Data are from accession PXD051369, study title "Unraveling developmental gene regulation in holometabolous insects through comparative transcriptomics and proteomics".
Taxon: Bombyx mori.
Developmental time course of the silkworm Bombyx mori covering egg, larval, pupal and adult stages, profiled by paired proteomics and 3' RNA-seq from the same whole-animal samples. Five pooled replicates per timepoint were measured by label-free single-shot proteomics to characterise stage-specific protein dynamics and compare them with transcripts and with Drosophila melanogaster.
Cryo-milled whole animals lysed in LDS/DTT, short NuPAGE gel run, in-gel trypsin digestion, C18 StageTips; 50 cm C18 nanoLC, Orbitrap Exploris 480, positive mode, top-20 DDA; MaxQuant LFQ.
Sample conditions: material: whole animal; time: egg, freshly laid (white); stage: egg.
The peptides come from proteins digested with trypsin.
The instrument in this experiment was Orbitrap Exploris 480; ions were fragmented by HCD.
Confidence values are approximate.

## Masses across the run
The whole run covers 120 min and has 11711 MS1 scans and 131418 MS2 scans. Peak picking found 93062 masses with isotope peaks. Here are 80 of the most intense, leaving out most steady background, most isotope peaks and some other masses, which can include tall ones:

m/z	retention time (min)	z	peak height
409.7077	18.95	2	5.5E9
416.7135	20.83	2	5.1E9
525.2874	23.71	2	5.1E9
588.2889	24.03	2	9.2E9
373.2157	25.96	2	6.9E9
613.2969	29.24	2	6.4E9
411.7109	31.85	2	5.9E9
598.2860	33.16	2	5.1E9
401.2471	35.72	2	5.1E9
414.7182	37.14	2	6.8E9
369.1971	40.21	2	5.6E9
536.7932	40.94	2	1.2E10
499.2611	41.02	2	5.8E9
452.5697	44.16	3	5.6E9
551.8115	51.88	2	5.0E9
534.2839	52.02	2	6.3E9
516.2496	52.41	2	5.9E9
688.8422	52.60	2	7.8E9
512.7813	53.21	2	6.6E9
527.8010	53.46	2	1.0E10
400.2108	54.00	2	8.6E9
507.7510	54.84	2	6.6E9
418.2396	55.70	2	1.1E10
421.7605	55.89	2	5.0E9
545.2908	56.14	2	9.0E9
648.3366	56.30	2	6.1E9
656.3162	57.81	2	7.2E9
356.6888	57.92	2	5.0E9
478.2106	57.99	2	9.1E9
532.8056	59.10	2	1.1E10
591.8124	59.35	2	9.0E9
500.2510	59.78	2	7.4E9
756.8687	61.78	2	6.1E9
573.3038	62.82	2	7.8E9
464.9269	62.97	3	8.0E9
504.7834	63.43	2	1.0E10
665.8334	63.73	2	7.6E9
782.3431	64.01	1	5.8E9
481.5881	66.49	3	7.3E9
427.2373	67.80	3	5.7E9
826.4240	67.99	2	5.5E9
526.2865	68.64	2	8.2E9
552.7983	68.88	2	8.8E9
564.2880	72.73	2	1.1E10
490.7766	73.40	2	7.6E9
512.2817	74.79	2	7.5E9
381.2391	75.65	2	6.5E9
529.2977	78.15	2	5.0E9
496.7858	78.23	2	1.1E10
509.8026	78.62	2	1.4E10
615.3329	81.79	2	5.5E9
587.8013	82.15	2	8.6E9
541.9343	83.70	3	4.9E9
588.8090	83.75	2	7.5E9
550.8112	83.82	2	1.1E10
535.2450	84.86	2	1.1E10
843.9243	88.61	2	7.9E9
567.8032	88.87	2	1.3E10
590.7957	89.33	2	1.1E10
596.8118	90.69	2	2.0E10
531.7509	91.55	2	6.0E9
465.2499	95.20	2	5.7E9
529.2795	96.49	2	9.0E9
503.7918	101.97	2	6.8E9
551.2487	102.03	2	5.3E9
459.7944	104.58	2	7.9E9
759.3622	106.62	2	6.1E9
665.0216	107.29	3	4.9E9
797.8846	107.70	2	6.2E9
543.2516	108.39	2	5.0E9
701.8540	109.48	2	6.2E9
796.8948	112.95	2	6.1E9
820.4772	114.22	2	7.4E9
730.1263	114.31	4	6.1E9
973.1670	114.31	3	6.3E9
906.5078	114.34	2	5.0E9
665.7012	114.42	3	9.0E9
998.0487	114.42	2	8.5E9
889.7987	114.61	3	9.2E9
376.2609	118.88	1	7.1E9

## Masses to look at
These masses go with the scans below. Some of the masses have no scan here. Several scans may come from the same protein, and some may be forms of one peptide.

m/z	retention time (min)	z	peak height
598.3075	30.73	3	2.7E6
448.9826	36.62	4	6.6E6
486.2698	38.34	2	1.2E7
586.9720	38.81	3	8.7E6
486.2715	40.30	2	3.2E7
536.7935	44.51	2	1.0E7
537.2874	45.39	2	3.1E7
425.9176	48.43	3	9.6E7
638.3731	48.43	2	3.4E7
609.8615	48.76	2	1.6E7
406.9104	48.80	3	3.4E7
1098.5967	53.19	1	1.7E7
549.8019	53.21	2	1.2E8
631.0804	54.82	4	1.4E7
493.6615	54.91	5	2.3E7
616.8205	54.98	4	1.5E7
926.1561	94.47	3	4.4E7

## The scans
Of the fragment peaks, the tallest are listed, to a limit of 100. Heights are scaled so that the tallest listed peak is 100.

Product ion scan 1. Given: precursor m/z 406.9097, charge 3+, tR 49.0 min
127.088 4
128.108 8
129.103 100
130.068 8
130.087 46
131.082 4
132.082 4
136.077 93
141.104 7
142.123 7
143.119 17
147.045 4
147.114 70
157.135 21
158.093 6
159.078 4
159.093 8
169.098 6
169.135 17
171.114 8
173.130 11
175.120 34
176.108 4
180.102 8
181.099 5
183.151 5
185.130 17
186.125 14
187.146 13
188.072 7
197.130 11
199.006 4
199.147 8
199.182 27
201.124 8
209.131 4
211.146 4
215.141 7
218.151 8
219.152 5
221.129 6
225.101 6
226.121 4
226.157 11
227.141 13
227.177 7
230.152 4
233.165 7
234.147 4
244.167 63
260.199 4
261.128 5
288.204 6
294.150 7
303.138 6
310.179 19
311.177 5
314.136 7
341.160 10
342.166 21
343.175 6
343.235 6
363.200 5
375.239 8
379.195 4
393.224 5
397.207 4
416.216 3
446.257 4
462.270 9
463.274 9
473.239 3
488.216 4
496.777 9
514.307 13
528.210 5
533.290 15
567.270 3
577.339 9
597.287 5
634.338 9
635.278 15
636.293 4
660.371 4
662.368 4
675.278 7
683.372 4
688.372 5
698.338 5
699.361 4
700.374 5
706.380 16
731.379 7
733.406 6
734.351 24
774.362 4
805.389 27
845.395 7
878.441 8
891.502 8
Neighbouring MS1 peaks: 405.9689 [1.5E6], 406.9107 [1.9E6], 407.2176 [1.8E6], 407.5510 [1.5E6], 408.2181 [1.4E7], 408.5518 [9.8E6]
Ions assigned: y1 +K = 147.11, y2 +Y = 310.18, y5 +GPI = 577.34, y6 +E = 706.38, y8 +GK = 891.50, y8++ = 446.26, y9++ +T = 496.78, b2 +IL = 227.18, y1-H2O = 129.10, y1-NH3 = 130.09, y6-H2O = 688.37, a2 = 199.18, int TGKE = 416.22, Y immonium = 136.08
Interpretation: ILTGKEGPIYK - 0.99

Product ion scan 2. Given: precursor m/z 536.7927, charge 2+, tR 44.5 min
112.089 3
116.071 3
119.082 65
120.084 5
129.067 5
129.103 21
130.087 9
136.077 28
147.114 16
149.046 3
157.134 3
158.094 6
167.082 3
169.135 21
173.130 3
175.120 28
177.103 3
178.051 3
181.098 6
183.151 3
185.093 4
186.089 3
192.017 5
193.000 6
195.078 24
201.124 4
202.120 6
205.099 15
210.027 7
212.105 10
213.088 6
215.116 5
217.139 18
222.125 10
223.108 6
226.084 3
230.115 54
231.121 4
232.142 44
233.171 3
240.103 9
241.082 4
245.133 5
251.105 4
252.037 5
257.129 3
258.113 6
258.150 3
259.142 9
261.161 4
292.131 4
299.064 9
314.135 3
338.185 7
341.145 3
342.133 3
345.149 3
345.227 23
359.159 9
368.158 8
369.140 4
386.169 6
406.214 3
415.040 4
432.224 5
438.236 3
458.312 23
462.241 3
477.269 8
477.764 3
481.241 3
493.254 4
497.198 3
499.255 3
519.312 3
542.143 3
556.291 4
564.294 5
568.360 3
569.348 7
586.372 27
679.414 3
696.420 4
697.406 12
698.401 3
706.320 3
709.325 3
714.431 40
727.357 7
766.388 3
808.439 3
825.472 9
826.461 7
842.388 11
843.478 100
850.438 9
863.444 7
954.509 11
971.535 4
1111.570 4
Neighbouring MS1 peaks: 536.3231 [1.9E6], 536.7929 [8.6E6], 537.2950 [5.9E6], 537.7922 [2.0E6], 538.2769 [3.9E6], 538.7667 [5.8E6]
Ions assigned: y1 +R = 175.12, y2 +G = 232.14, y3 +I = 345.23, y4 +L = 458.31, y5 +Q = 586.37, y6 +Q = 714.43, y7 +E = 843.48, y8 +Q = 971.54, b2 +TQ = 230.12, b3 +E = 359.16, y1-NH3 = 158.09, y2-NH3 = 215.12, y5-NH3 = 569.35, y6-NH3 = 697.41, y7-H2O = 825.47, y8-NH3 = 954.51, y8-H2O++ = 477.27, b2-H2O = 212.11, b2-NH3 = 213.09, b3-H2O = 341.15, b3-NH3 = 342.13, a2 = 202.12, int QE = 258.11, int QEQ-H2O = 368.16, int QEQ = 386.17, int EQQL = 499.26, R-NH3 immonium = 112.09
Interpretation: TQEQQLIGR - 0.99

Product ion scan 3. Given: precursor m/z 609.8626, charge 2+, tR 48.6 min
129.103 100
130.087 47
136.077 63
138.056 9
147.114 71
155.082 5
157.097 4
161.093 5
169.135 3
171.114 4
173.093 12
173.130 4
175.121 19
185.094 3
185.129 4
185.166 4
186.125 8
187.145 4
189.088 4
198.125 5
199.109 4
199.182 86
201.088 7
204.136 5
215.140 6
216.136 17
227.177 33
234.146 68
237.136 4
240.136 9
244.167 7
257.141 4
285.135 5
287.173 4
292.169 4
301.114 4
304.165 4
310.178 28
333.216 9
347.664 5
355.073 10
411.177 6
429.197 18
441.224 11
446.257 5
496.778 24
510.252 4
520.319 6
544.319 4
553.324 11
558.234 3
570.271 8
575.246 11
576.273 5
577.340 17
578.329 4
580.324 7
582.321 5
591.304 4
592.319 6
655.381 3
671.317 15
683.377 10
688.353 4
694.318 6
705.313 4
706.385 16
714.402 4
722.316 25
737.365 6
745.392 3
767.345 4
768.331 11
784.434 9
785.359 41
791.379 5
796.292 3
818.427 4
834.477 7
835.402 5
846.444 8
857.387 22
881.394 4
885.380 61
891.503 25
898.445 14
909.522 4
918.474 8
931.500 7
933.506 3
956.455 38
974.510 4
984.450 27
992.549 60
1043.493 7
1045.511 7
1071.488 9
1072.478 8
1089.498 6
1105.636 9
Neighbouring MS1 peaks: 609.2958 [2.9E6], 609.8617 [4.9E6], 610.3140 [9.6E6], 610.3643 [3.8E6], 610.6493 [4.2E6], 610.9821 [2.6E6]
The same neutral mass as scan 1, at another charge and at about the same time. Shared peaks include scan 1's b2, y1, y2, y5, y6, y8, y8++ and y9++.
Ions assigned: y1 +K = 147.11, y2 +Y = 310.18, y4 +PI = 520.32, y5 +G = 577.34, y6 +E = 706.39, y7 +K = 834.48, y8 +G = 891.50, y8++ = 446.26, y9 +T = 992.55, y9++ = 496.78, y10 +L = 1105.64, y10++ = 553.32, b2 +IL = 227.18, y1-H2O = 129.10, y1-NH3 = 130.09, y2-H2O = 292.17, y10-H2O++ = 544.32, a2 = 199.18, int TGK = 287.17, Y immonium = 136.08
Interpretation: ILTGKEGPIYK - 0.99
Apparently also in the isolation window: IIEKGDQFINTEHER/3 at m/z 610.31, with y1 = 175.12, y2 = 304.17, y3 = 441.22, y4 = 570.27, y5 = 671.32, y6 = 785.36, y7 = 898.45, b8 = 931.50, y8 = 1045.51

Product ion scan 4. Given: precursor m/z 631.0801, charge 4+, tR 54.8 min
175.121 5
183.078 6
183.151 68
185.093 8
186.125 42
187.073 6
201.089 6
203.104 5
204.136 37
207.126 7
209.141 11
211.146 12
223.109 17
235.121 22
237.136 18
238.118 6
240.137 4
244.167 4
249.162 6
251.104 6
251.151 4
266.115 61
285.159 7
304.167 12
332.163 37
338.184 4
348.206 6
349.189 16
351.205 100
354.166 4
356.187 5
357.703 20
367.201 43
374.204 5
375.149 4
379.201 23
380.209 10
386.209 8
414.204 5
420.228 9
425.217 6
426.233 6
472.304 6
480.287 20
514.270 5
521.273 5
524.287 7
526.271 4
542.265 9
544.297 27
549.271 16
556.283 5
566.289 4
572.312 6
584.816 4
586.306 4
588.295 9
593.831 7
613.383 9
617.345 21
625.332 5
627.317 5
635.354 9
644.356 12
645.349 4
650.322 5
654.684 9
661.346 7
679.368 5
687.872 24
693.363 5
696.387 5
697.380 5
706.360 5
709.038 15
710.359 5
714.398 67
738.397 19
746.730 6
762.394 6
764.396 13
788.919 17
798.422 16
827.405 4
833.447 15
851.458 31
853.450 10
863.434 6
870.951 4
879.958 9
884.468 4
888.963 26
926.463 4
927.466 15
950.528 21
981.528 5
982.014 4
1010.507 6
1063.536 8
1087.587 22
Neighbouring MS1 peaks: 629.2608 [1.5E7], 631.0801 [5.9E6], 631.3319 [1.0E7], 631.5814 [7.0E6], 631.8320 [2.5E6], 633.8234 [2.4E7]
Ions assigned: y2 +GK = 204.14, y3 +Y = 367.20, y4 +L = 480.29, y5 +H = 617.35, y6 +P = 714.40, y6++ = 357.70, y7 +H = 851.46, y7++ = 426.23, y8 +V = 950.53, y9 +H = 1087.59, y9++ = 544.30, y10++ +V = 593.83, y11++ +T = 644.36, y12++ +S = 687.87, y13++ +T = 738.40, y14++ +T = 788.92, y15++ +E = 853.45, y16++ +A = 888.96, y17++ +K[+57.0215] = 981.53, y17+++ = 654.68, y18+++ +Y = 709.04, y19+++ +I = 746.73, b2 +EG = 187.07, y2-H2O = 186.13, y6-NH3++ = 349.19, y11-H2O++ = 635.35, y16-H2O++ = 879.96, b3-H2O = 266.12, b4-H2O = 379.20, b5-H2O = 542.27, b7-H2O = 798.42, b8-H2O = 927.47, int AE-H2O = 183.08, int PI-CO = 183.15, int TT-H2O = 185.09, int AE = 201.09, int TT = 203.10, int HP-CO = 207.13, int VH-CO = 209.14, int PI = 211.15, int HP = 235.12, int VH = 237.14, int HL = 251.15, int TVH = 338.18, int PHL = 348.21, int K[+57.0215]AE = 386.21, int YK[+57.0215]A = 420.23, int STVH = 425.22, int YK[+57.0215]AE = 549.27
Interpretation: EGPIYK[+57.0215]AETTSTVHVHPHLYGK - 0.75

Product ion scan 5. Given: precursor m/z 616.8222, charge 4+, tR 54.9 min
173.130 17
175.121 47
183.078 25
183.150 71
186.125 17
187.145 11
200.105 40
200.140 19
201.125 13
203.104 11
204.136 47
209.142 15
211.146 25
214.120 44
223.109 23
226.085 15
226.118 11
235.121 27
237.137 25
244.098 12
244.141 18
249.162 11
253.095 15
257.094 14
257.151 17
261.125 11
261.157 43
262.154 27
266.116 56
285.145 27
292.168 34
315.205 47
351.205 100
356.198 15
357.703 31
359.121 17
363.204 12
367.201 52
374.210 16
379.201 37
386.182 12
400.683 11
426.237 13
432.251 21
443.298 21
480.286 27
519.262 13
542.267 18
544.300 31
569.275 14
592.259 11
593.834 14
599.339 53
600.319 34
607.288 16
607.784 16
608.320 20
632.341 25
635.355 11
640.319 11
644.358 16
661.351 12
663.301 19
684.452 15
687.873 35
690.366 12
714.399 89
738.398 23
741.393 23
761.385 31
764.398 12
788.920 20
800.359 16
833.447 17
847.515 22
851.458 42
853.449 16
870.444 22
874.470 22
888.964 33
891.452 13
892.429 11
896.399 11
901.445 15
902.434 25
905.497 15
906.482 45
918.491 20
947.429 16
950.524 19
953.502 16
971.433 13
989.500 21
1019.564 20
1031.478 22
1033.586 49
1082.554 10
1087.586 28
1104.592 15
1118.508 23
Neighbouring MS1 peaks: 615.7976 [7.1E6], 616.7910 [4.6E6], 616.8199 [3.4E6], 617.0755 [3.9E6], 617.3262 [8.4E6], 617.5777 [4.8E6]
Ions assigned: y2 +GK = 204.14, y3 +Y = 367.20, y4 +L = 480.29, y6 +PH = 714.40, y6++ = 357.70, y7 +H = 851.46, y7++ = 426.24, y8 +V = 950.52, y9 +H = 1087.59, y9++ = 544.30, y9+++ = 363.20, y10++ +V = 593.83, y11++ +T = 644.36, y12++ +S = 687.87, y13++ +T = 738.40, y14++ +T = 788.92, y15++ +E = 853.45, y16++ +A = 888.96, b9 = 989.50, y2-H2O = 186.13, y5-NH3 = 600.32, y11-H2O++ = 635.36, b3-H2O = 266.12, b4-H2O = 379.20, b5-H2O = 542.27, b7-H2O = 741.39, b8-H2O = 870.44, int PIY = 374.21
Interpretation: EGPIYKAETTSTVHVHPHLYGK - 0.99

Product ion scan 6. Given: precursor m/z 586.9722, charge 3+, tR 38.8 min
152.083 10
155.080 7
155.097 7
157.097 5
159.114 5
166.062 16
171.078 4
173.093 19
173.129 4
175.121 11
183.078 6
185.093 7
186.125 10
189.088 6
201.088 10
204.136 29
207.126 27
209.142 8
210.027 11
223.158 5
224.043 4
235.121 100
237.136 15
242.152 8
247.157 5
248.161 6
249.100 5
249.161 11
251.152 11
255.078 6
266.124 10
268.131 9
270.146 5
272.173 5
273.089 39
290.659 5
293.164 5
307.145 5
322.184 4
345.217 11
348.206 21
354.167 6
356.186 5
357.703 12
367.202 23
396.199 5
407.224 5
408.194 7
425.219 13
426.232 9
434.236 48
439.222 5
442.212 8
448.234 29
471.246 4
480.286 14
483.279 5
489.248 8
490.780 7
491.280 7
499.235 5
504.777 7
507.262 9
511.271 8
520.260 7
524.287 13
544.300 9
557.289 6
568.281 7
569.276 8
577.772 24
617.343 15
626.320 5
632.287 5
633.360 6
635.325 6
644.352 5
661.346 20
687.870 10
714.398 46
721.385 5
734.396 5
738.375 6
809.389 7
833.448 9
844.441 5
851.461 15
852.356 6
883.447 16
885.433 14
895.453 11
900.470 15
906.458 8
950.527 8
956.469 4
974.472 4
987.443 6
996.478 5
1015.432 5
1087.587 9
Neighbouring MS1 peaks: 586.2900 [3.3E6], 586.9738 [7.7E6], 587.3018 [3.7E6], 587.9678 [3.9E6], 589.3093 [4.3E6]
Ions assigned: y2 +GK = 204.14, y3 +Y = 367.20, y4 +L = 480.29, y5 +H = 617.34, y6 +P = 714.40, y6++ = 357.70, y7 +H = 851.46, y7++ = 426.23, y8 +V = 950.53, y9 +H = 1087.59, y9++ = 544.30, y11++ +TV = 644.35, y12++ +S = 687.87, y15++ +ETT[-18.0106] = 844.44, b2 +AE = 201.09, b8 = 809.39, y2-H2O = 186.13, b2-H2O = 183.08, a2 = 173.09, int PHL = 348.21, int STVH = 425.22, int HVHP = 471.25, int PHLY = 511.27
Interpretation: AETT[-18.0106]STVHVHPHLYGK - 0.45; else AET[-18.0106]TSTVHVHPHLYGK - 0.25; else AE[-18.0106]TTSTVHVHPHLYGK - 0.10

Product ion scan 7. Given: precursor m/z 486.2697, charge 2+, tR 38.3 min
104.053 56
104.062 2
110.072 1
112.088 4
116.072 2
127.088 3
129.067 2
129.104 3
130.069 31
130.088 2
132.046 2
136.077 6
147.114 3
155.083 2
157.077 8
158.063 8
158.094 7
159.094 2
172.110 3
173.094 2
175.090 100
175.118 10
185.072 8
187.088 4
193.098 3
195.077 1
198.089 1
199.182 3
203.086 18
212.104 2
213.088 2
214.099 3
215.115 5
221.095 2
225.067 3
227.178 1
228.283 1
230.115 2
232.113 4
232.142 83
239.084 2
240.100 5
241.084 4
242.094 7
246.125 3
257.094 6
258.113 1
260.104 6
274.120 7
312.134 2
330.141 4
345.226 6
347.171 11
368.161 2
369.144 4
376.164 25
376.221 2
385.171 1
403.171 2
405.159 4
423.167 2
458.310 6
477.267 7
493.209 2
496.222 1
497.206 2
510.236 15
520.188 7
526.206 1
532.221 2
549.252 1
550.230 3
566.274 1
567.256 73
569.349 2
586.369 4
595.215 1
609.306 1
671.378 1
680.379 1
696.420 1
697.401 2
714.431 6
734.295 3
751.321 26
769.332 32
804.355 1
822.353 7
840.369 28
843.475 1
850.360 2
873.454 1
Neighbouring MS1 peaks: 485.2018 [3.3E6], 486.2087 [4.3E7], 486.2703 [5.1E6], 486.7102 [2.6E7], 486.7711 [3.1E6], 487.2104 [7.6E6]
Against scan 2, the neutral mass is about 101.05 Da lighter. Recurring here: scan 2's y1, y2, y3, y4, y5, y6 and y7. Moved by the same mass: that scan's b3 to 258.11 (b2 here).
Ions assigned: y1 +R = 175.12, y2 +G = 232.14, y3 +I = 345.23, y4 +L = 458.31, y5 +Q = 586.37, y6 +Q = 714.43, y7 +E = 843.48, b2 +QE = 258.11, y1-NH3 = 158.09, y2-NH3 = 215.12, y5-NH3 = 569.35, y6-NH3 = 697.40, b2-H2O = 240.10, b2-NH3 = 241.08, b3-H2O = 368.16, b3-NH3 = 369.14, b4-H2O = 496.22, b4-NH3 = 497.21, b5-H2O = 609.31, a2 = 230.12, prec-H2O++ = 477.27, R-NH3 immonium = 112.09
Interpretation: QEQQLIGR - 0.99

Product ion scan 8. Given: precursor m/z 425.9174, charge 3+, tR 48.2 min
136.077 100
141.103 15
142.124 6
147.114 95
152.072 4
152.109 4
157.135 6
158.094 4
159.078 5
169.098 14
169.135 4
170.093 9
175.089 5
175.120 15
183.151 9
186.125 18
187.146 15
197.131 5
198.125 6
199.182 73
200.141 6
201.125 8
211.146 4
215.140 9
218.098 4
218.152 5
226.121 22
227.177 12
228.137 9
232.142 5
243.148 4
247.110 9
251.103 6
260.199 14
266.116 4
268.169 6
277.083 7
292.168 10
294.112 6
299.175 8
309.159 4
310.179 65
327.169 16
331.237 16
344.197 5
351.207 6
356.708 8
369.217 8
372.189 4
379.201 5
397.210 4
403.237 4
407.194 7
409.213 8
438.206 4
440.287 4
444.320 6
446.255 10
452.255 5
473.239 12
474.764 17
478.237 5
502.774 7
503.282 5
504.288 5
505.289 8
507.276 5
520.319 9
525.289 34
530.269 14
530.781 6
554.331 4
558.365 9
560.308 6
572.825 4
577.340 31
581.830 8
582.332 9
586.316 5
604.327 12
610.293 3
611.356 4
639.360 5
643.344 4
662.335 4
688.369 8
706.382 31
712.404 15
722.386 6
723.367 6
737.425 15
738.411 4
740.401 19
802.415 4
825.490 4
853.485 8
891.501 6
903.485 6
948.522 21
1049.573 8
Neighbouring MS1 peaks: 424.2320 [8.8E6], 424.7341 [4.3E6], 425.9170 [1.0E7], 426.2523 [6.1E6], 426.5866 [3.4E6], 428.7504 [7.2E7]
Relative to scan 3, this peptide measures about 57.02 Da heavier. Shared peaks include scan 3's b2, y1, y2, y4, y5 and y6. Shifted by that mass, divided by the ion's charge: scan 3's y7 to 891.50, y8 to 948.52, y8++ to 474.76, y9 to 1049.57, y9++ to 525.29.
Ions assigned: y1 +K = 147.11, y2 +Y = 310.18, y4 +PI = 520.32, y5 +G = 577.34, y6 +E = 706.38, y7 +K[+57.0215] = 891.50, y7++ = 446.26, y8 +G = 948.52, y8++ = 474.76, y9 +T = 1049.57, y9++ = 525.29, y10++ +L = 581.83, b2 +IL = 227.18, b8 = 853.49, y2-H2O = 292.17, y5-NH3 = 560.31, y6-H2O = 688.37, y10-H2O++ = 572.83, a2 = 199.18, a8 = 825.49, int TG = 159.08, int PI-CO = 183.15, int LT-CO = 187.15, int LT-H2O = 197.13, int PI = 211.15, int LT = 215.14, int GK[+57.0215] = 243.15, int GPI = 268.17, int TGK[+57.0215] = 344.20, int GK[+57.0215]E = 372.19, int EGPI = 397.21, int TGK[+57.0215]E = 473.24, Y immonium = 136.08, y10++ 13C = 582.33
Interpretation: ILTGK[+57.0215]EGPIYK - 0.90

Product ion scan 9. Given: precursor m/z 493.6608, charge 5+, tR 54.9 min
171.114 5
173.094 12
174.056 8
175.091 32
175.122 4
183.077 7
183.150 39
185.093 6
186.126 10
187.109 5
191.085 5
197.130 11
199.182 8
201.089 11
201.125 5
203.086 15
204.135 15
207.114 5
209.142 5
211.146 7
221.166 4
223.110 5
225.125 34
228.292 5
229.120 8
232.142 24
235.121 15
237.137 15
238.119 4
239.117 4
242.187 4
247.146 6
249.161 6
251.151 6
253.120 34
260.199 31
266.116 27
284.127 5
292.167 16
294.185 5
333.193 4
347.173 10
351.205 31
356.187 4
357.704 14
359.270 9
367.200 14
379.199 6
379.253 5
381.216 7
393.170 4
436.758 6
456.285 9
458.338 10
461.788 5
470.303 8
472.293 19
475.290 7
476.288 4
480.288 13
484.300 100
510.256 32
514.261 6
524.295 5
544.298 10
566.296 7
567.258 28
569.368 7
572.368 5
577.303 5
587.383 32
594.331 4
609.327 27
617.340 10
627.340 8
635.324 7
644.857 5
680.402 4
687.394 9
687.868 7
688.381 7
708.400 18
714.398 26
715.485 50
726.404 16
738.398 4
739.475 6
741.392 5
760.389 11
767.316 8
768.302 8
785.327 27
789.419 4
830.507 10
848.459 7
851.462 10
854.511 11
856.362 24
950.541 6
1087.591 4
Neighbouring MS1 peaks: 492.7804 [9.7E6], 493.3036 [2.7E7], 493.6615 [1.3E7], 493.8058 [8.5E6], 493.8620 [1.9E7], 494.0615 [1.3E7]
Same neutral mass as scan 5, at another charge and at about the same time. Recurring here: that scan's y6, y6++, y7, y8, y9, y9++, y12++ and y13++.
Ions assigned: y2 +GK = 204.14, y3 +Y = 367.20, y4 +L = 480.29, y5 +H = 617.34, y6 +P = 714.40, y6++ = 357.70, y7 +H = 851.46, y8 +V = 950.54, y9 +H = 1087.59, y9++ = 544.30, y12++ +STV = 687.87, y13++ +T = 738.40, b3 +EGP = 284.13, b6 +IYK = 688.38, y2-H2O = 186.13, y2-NH3 = 187.11, b3-H2O = 266.12, b4-H2O = 379.20, b7-H2O = 741.39
Interpretation: EGPIYKAETTSTVHVHPHLYGK - 0.90

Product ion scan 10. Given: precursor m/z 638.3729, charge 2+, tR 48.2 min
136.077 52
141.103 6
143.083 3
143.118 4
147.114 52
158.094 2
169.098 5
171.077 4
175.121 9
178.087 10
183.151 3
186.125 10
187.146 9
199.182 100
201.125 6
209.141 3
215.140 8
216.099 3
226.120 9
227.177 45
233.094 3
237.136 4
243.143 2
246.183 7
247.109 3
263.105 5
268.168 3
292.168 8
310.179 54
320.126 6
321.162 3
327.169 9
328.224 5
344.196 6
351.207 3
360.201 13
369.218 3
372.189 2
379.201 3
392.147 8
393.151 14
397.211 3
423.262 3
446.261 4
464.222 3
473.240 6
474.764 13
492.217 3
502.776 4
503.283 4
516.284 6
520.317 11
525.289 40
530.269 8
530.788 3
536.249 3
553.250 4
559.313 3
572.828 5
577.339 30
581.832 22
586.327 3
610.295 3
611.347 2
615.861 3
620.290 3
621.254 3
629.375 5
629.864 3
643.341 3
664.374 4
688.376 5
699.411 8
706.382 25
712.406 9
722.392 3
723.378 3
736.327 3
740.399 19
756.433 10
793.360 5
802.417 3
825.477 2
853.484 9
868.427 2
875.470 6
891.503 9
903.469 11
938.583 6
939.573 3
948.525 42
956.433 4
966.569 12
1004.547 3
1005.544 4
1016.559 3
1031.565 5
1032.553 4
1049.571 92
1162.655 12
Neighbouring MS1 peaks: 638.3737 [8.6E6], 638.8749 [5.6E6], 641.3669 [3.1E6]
The same neutral mass as scan 8, at another charge and at about the same time. Recurring here: scan 8's y5, y6, y7, y8, y8++, y9, y9++ and y10++.
Ions assigned: y1 +K = 147.11, y2 +Y = 310.18, y3 +I = 423.26, y4 +P = 520.32, y5 +G = 577.34, y6 +E = 706.38, y7 +K[+57.0215] = 891.50, y8 +G = 948.53, y8++ = 474.76, y9 +T = 1049.57, y9++ = 525.29, y10 +L = 1162.66, y10++ = 581.83, b2 +IL = 227.18, b3 +T = 328.22, b6 +GK[+57.0215]E = 699.41, b7 +G = 756.43, b8 +P = 853.48, b9 +I = 966.57, y2-H2O = 292.17, y6-H2O = 688.38, y9-H2O = 1031.57, y9-NH3 = 1032.55, y9-H2O++ = 516.28, y10-H2O++ = 572.83, a2 = 199.18, prec-NH3++ = 629.86, int LT-CO = 187.15, int LT = 215.14, int GPI = 268.17, int TGK[+57.0215] = 344.20, int GK[+57.0215]E = 372.19, int EGPI = 397.21, int TGK[+57.0215]E = 473.24, Y immonium = 136.08
Interpretation: ILTGK[+57.0215]EGPIYK - 0.90

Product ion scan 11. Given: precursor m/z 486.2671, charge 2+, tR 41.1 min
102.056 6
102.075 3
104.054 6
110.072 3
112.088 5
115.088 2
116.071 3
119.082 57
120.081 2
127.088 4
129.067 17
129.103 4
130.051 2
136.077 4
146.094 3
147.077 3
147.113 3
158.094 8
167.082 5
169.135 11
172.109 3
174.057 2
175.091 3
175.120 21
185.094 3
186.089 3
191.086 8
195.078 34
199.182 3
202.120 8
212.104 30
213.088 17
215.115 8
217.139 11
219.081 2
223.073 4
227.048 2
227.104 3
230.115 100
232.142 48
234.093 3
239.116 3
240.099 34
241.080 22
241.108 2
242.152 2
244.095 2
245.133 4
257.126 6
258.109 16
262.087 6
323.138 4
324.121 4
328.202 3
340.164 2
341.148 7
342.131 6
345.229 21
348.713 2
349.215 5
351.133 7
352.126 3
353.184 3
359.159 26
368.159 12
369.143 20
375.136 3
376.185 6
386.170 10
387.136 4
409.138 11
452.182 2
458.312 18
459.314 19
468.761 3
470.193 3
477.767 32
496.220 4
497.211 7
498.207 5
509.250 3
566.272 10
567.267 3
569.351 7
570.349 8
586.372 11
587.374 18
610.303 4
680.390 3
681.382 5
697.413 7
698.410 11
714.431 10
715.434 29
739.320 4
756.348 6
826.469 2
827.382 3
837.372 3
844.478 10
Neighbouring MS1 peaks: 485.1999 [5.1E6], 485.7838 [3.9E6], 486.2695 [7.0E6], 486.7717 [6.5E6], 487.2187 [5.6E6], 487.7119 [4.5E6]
Same precursor as scan 7, but 3 min later. Shared peaks include scan 7's b2, y1, y2, y3, y4, y5 and y6.
Ions assigned: y1 +R = 175.12, y2 +G = 232.14, y3 +I = 345.23, y4 +L = 458.31, y5 +Q = 586.37, y6 +Q = 714.43, b2 +QE = 258.11, b3 +Q = 386.17, y1-NH3 = 158.09, y2-NH3 = 215.12, y3-NH3 = 328.20, b2-H2O = 240.10, b2-NH3 = 241.08, b3-H2O = 368.16, b3-NH3 = 369.14, b4-H2O = 496.22, a2 = 230.12, E immonium = 102.06, R-NH3 immonium = 112.09
Interpretation: QEQQLIGR - 0.90

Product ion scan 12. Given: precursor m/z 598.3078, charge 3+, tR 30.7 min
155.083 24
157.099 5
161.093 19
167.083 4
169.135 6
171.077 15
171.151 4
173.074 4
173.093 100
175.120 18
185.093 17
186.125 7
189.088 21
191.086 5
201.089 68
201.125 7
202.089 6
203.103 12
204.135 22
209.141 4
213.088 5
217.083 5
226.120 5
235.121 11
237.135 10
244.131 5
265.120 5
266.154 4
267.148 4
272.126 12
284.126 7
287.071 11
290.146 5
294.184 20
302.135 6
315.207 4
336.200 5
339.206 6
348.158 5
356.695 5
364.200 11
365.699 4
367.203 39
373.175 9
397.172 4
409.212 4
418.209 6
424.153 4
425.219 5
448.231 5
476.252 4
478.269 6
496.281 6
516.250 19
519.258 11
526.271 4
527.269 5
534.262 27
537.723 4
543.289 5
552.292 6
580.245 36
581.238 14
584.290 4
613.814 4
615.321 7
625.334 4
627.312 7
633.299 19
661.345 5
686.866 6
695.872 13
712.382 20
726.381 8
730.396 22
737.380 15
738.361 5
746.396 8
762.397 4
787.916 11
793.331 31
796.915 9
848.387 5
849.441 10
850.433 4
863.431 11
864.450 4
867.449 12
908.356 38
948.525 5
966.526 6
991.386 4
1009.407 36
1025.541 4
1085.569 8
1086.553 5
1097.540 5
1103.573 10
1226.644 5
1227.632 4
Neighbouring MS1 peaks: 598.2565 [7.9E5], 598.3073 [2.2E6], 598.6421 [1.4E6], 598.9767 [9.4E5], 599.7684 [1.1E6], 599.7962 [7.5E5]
Ions assigned: y2 +GK = 204.14, y3 +Y = 367.20, y6 +PH[+15.9949]L = 730.40, y6++ = 365.70, y7 +H = 867.45, y8 +V = 966.53, y9 +H = 1103.57, y9++ = 552.29, y12++ +STV = 695.87, y13++ +T = 746.40, y14++ +T = 796.92, b2 +AE = 201.09, b3 +T = 302.14, y2-H2O = 186.13, y7-NH3 = 850.43, y9-NH3 = 1086.55, y12-H2O++ = 686.87, y13-H2O++ = 737.38, y14-H2O++ = 787.92, b3-H2O = 284.13, a2 = 173.09, int PH[+15.9949]L = 364.20, int STVH = 425.22, int PH[+15.9949]LYG = 584.29, b2 13C = 202.09
Interpretation: AETTSTVHVHPH[+15.9949]LYGK - 0.45; else AETTSTVHVHP[+15.9949]HLYGK - 0.20

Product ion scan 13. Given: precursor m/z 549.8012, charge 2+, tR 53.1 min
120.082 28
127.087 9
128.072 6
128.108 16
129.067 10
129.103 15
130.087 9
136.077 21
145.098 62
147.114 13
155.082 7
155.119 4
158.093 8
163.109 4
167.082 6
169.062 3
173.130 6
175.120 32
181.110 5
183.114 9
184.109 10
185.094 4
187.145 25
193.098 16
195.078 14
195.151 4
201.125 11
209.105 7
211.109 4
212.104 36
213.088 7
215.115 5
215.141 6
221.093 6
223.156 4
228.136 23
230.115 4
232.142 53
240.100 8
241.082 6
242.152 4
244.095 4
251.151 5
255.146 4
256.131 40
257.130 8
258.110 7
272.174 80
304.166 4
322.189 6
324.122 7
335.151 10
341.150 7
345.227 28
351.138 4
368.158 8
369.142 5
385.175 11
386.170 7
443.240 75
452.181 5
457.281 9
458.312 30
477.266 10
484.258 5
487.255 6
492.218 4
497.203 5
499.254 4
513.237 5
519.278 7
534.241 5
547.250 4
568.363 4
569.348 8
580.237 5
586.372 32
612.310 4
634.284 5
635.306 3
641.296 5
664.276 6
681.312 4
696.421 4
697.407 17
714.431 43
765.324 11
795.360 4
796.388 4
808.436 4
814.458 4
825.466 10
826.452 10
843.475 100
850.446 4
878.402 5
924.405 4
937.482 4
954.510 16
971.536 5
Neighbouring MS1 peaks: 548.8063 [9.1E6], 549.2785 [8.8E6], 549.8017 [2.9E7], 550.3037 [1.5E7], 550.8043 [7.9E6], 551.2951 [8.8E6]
Against scan 2, the neutral mass is about 26.02 Da heavier. Shared peaks include scan 2's y1, y2, y3, y4, y5, y6, y7 and y8. Shifted by that mass: scan 2's b2 to 256.13, b3 to 385.18.
Ions assigned: y1 +R = 175.12, y2 +G = 232.14, y3 +I = 345.23, y4 +L = 458.31, y5 +Q = 586.37, y6 +Q = 714.43, y7 +E = 843.48, y8 +Q = 971.54, b1 +[+26.0157]-T = 128.07, b2 +Q = 256.13, b3 +E = 385.18, b4 +Q = 513.24, b5 +Q = 641.30, y1-NH3 = 158.09, y2-NH3 = 215.12, y5-NH3 = 569.35, y6-NH3 = 697.41, y7-H2O = 825.47, y7-NH3 = 826.45, y8-NH3 = 954.51, y8-H2O++ = 477.27, a2 = 228.14, int QEQ-H2O = 368.16, int QEQ = 386.17, int EQQL = 499.25
Interpretation: [+26.0157]-TQEQQLIGR - 0.85

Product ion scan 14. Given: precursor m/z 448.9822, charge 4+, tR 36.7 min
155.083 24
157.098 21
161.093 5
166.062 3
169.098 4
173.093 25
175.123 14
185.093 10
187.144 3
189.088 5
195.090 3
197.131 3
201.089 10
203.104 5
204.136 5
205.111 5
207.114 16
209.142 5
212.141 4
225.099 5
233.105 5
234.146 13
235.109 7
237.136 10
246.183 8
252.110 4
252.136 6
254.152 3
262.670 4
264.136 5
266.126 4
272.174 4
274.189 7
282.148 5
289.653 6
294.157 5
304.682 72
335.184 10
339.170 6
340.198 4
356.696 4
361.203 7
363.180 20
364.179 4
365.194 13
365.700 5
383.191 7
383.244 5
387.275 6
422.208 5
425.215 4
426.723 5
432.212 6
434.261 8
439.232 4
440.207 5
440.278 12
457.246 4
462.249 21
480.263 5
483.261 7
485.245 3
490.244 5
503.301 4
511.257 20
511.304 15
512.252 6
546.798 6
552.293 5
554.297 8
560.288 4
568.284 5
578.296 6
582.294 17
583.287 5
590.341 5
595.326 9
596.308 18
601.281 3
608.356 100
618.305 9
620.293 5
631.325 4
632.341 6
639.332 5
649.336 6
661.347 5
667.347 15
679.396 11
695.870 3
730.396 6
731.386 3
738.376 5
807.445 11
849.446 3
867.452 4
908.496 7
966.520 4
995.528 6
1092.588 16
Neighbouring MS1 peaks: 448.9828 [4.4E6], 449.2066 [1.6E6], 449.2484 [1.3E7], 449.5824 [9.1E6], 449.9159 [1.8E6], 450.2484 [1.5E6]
Ions assigned: y2 +GK = 204.14, y6 = 730.40, y6++ = 365.70, y7 +H = 867.45, y8 +V = 966.52, y9++ +H = 552.29, y12++ +STV = 695.87, b2 +AE = 201.09, a2 = 173.09
Interpretation: AETTSTVHVHPH[+15.9949]LYGK - 0.25; else AETTSTVHVHP[+15.9949]HLYGK - 0.10

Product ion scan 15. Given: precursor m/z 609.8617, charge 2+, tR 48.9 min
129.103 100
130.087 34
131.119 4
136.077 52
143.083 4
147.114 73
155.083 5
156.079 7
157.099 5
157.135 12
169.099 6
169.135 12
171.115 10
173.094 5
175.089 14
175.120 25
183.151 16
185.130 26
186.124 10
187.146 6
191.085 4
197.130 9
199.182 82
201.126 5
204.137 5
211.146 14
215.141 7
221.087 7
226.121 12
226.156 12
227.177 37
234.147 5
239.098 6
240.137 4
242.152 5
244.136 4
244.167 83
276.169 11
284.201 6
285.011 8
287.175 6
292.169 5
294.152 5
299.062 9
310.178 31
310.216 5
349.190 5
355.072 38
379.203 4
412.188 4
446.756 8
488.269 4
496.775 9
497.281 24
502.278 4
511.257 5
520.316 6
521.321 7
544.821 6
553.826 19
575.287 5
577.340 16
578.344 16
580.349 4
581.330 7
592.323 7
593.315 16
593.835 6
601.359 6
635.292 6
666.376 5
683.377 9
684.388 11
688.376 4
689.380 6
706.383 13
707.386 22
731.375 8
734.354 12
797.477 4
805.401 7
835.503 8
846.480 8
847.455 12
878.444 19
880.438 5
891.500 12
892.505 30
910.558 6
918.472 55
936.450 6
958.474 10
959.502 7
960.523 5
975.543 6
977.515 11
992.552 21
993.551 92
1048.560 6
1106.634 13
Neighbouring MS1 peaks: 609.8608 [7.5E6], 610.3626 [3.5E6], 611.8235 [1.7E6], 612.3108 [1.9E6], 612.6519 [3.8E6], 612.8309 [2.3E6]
Same neutral mass as scan 1, at another charge and at about the same time. Shared peaks include scan 1's b2, y1, y2, y5, y6, y8 and y9++.
Ions assigned: y1 +K = 147.11, y2 +Y = 310.18, y4 +PI = 520.32, y5 +G = 577.34, y6 +E = 706.38, y8 +GK = 891.50, y9 +T = 992.55, y9++ = 496.78, b2 +IL = 227.18, y1-H2O = 129.10, y1-NH3 = 130.09, y2-H2O = 292.17, y6-H2O = 688.38, y9-NH3++ = 488.27, b3-H2O = 310.22, a2 = 199.18, int TGK = 287.18, Y immonium = 136.08
Interpretation: ILTGKEGPIYK - 0.99

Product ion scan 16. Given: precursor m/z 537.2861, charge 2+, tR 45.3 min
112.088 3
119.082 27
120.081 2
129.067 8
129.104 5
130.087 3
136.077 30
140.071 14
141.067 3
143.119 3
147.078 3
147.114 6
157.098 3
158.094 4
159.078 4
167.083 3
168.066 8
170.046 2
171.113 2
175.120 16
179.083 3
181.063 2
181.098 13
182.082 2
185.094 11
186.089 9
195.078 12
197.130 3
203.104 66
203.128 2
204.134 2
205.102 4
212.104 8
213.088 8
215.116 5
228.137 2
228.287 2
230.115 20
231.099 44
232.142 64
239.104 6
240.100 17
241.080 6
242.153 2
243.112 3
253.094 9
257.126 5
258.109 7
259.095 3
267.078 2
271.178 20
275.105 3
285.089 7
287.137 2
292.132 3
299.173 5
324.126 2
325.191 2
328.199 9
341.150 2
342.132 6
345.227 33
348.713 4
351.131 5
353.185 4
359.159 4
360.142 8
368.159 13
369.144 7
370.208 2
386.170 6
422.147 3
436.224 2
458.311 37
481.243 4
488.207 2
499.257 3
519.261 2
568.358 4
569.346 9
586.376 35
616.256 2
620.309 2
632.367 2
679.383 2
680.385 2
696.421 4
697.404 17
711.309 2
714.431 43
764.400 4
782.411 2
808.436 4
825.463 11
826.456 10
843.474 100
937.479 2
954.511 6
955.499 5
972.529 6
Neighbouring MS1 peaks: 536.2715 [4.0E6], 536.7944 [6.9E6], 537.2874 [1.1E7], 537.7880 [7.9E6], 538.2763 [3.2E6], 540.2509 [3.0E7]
Compared with scan 2, this peptide measures about 0.99 Da heavier. The peaks in common include scan 2's y1, y2, y3, y4, y5, y6 and y7. Shifted by that mass: scan 2's b2 to 231.10, b3 to 360.14.
Ions assigned: y1 +R = 175.12, y2 +G = 232.14, y3 +I = 345.23, y4 +L = 458.31, y5 +Q = 586.38, y6 +Q = 714.43, y7 +E = 843.47, b2 +TQ[+0.9840] = 231.10, b3 +E = 360.14, b4 +Q = 488.21, b5 +Q = 616.26, y1-NH3 = 158.09, y2-NH3 = 215.12, y3-NH3 = 328.20, y5-NH3 = 569.35, y6-NH3 = 697.40, y7-H2O = 825.46, y8-H2O = 954.51, y8-NH3 = 955.50, b2-H2O = 213.09, b3-H2O = 342.13, a2 = 203.10, int IG-CO = 143.12, int IG = 171.11, int EQ-CO = 230.12, int EQ-H2O = 240.10, int QL = 242.15, int QQ = 257.13, int EQ = 258.11, int Q[+0.9840]E = 259.10, int EQQ-H2O = 368.16, int QQL = 370.21, int EQQ = 386.17, int EQQL = 499.26, R-NH3 immonium = 112.09
Interpretation: TQ[+0.9840]EQQLIGR - 0.98

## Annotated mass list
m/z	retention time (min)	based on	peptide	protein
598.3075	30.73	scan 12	AETTSTVHVHPH[+15.9949]LYGK (only a guess)	VG, if the peptide is right
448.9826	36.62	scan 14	AETTSTVHVHPH[+15.9949]LYGK (only a guess)	VG, if the peptide is right
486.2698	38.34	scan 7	QEQQLIGR	VG
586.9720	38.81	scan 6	AETT[-18.0106]STVHVHPHLYGK (site uncertain)	VG
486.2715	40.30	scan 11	QEQQLIGR	VG
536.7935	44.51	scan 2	TQEQQLIGR	VG
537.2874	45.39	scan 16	TQ[+0.9840]EQQLIGR	VG
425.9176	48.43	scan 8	ILTGK[+57.0215]EGPIYK	VG
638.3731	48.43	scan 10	ILTGK[+57.0215]EGPIYK	VG
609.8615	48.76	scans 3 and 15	ILTGKEGPIYK	VG
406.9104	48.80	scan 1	ILTGKEGPIYK	VG
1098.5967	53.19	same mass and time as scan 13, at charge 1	[+26.0157]-TQEQQLIGR	VG
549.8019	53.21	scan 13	[+26.0157]-TQEQQLIGR	VG
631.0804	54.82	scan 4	EGPIYK[+57.0215]AETTSTVHVHPHLYGK (uncertain)	VG, if the peptide is right
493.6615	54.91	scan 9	EGPIYKAETTSTVHVHPHLYGK	VG
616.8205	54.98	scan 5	EGPIYKAETTSTVHVHPHLYGK	VG
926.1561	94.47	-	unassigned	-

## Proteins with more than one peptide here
- Scans 1, 2, 3, 5, 6, 7, 8, 9, 10, 11, 13, 15 and 16: 5 peptides of Vitellogenin (VG, Q27309). These scans cover residues 245-253 and 259-285 of its 1782 residues. Scans 4, 12 and 14 may belong here too.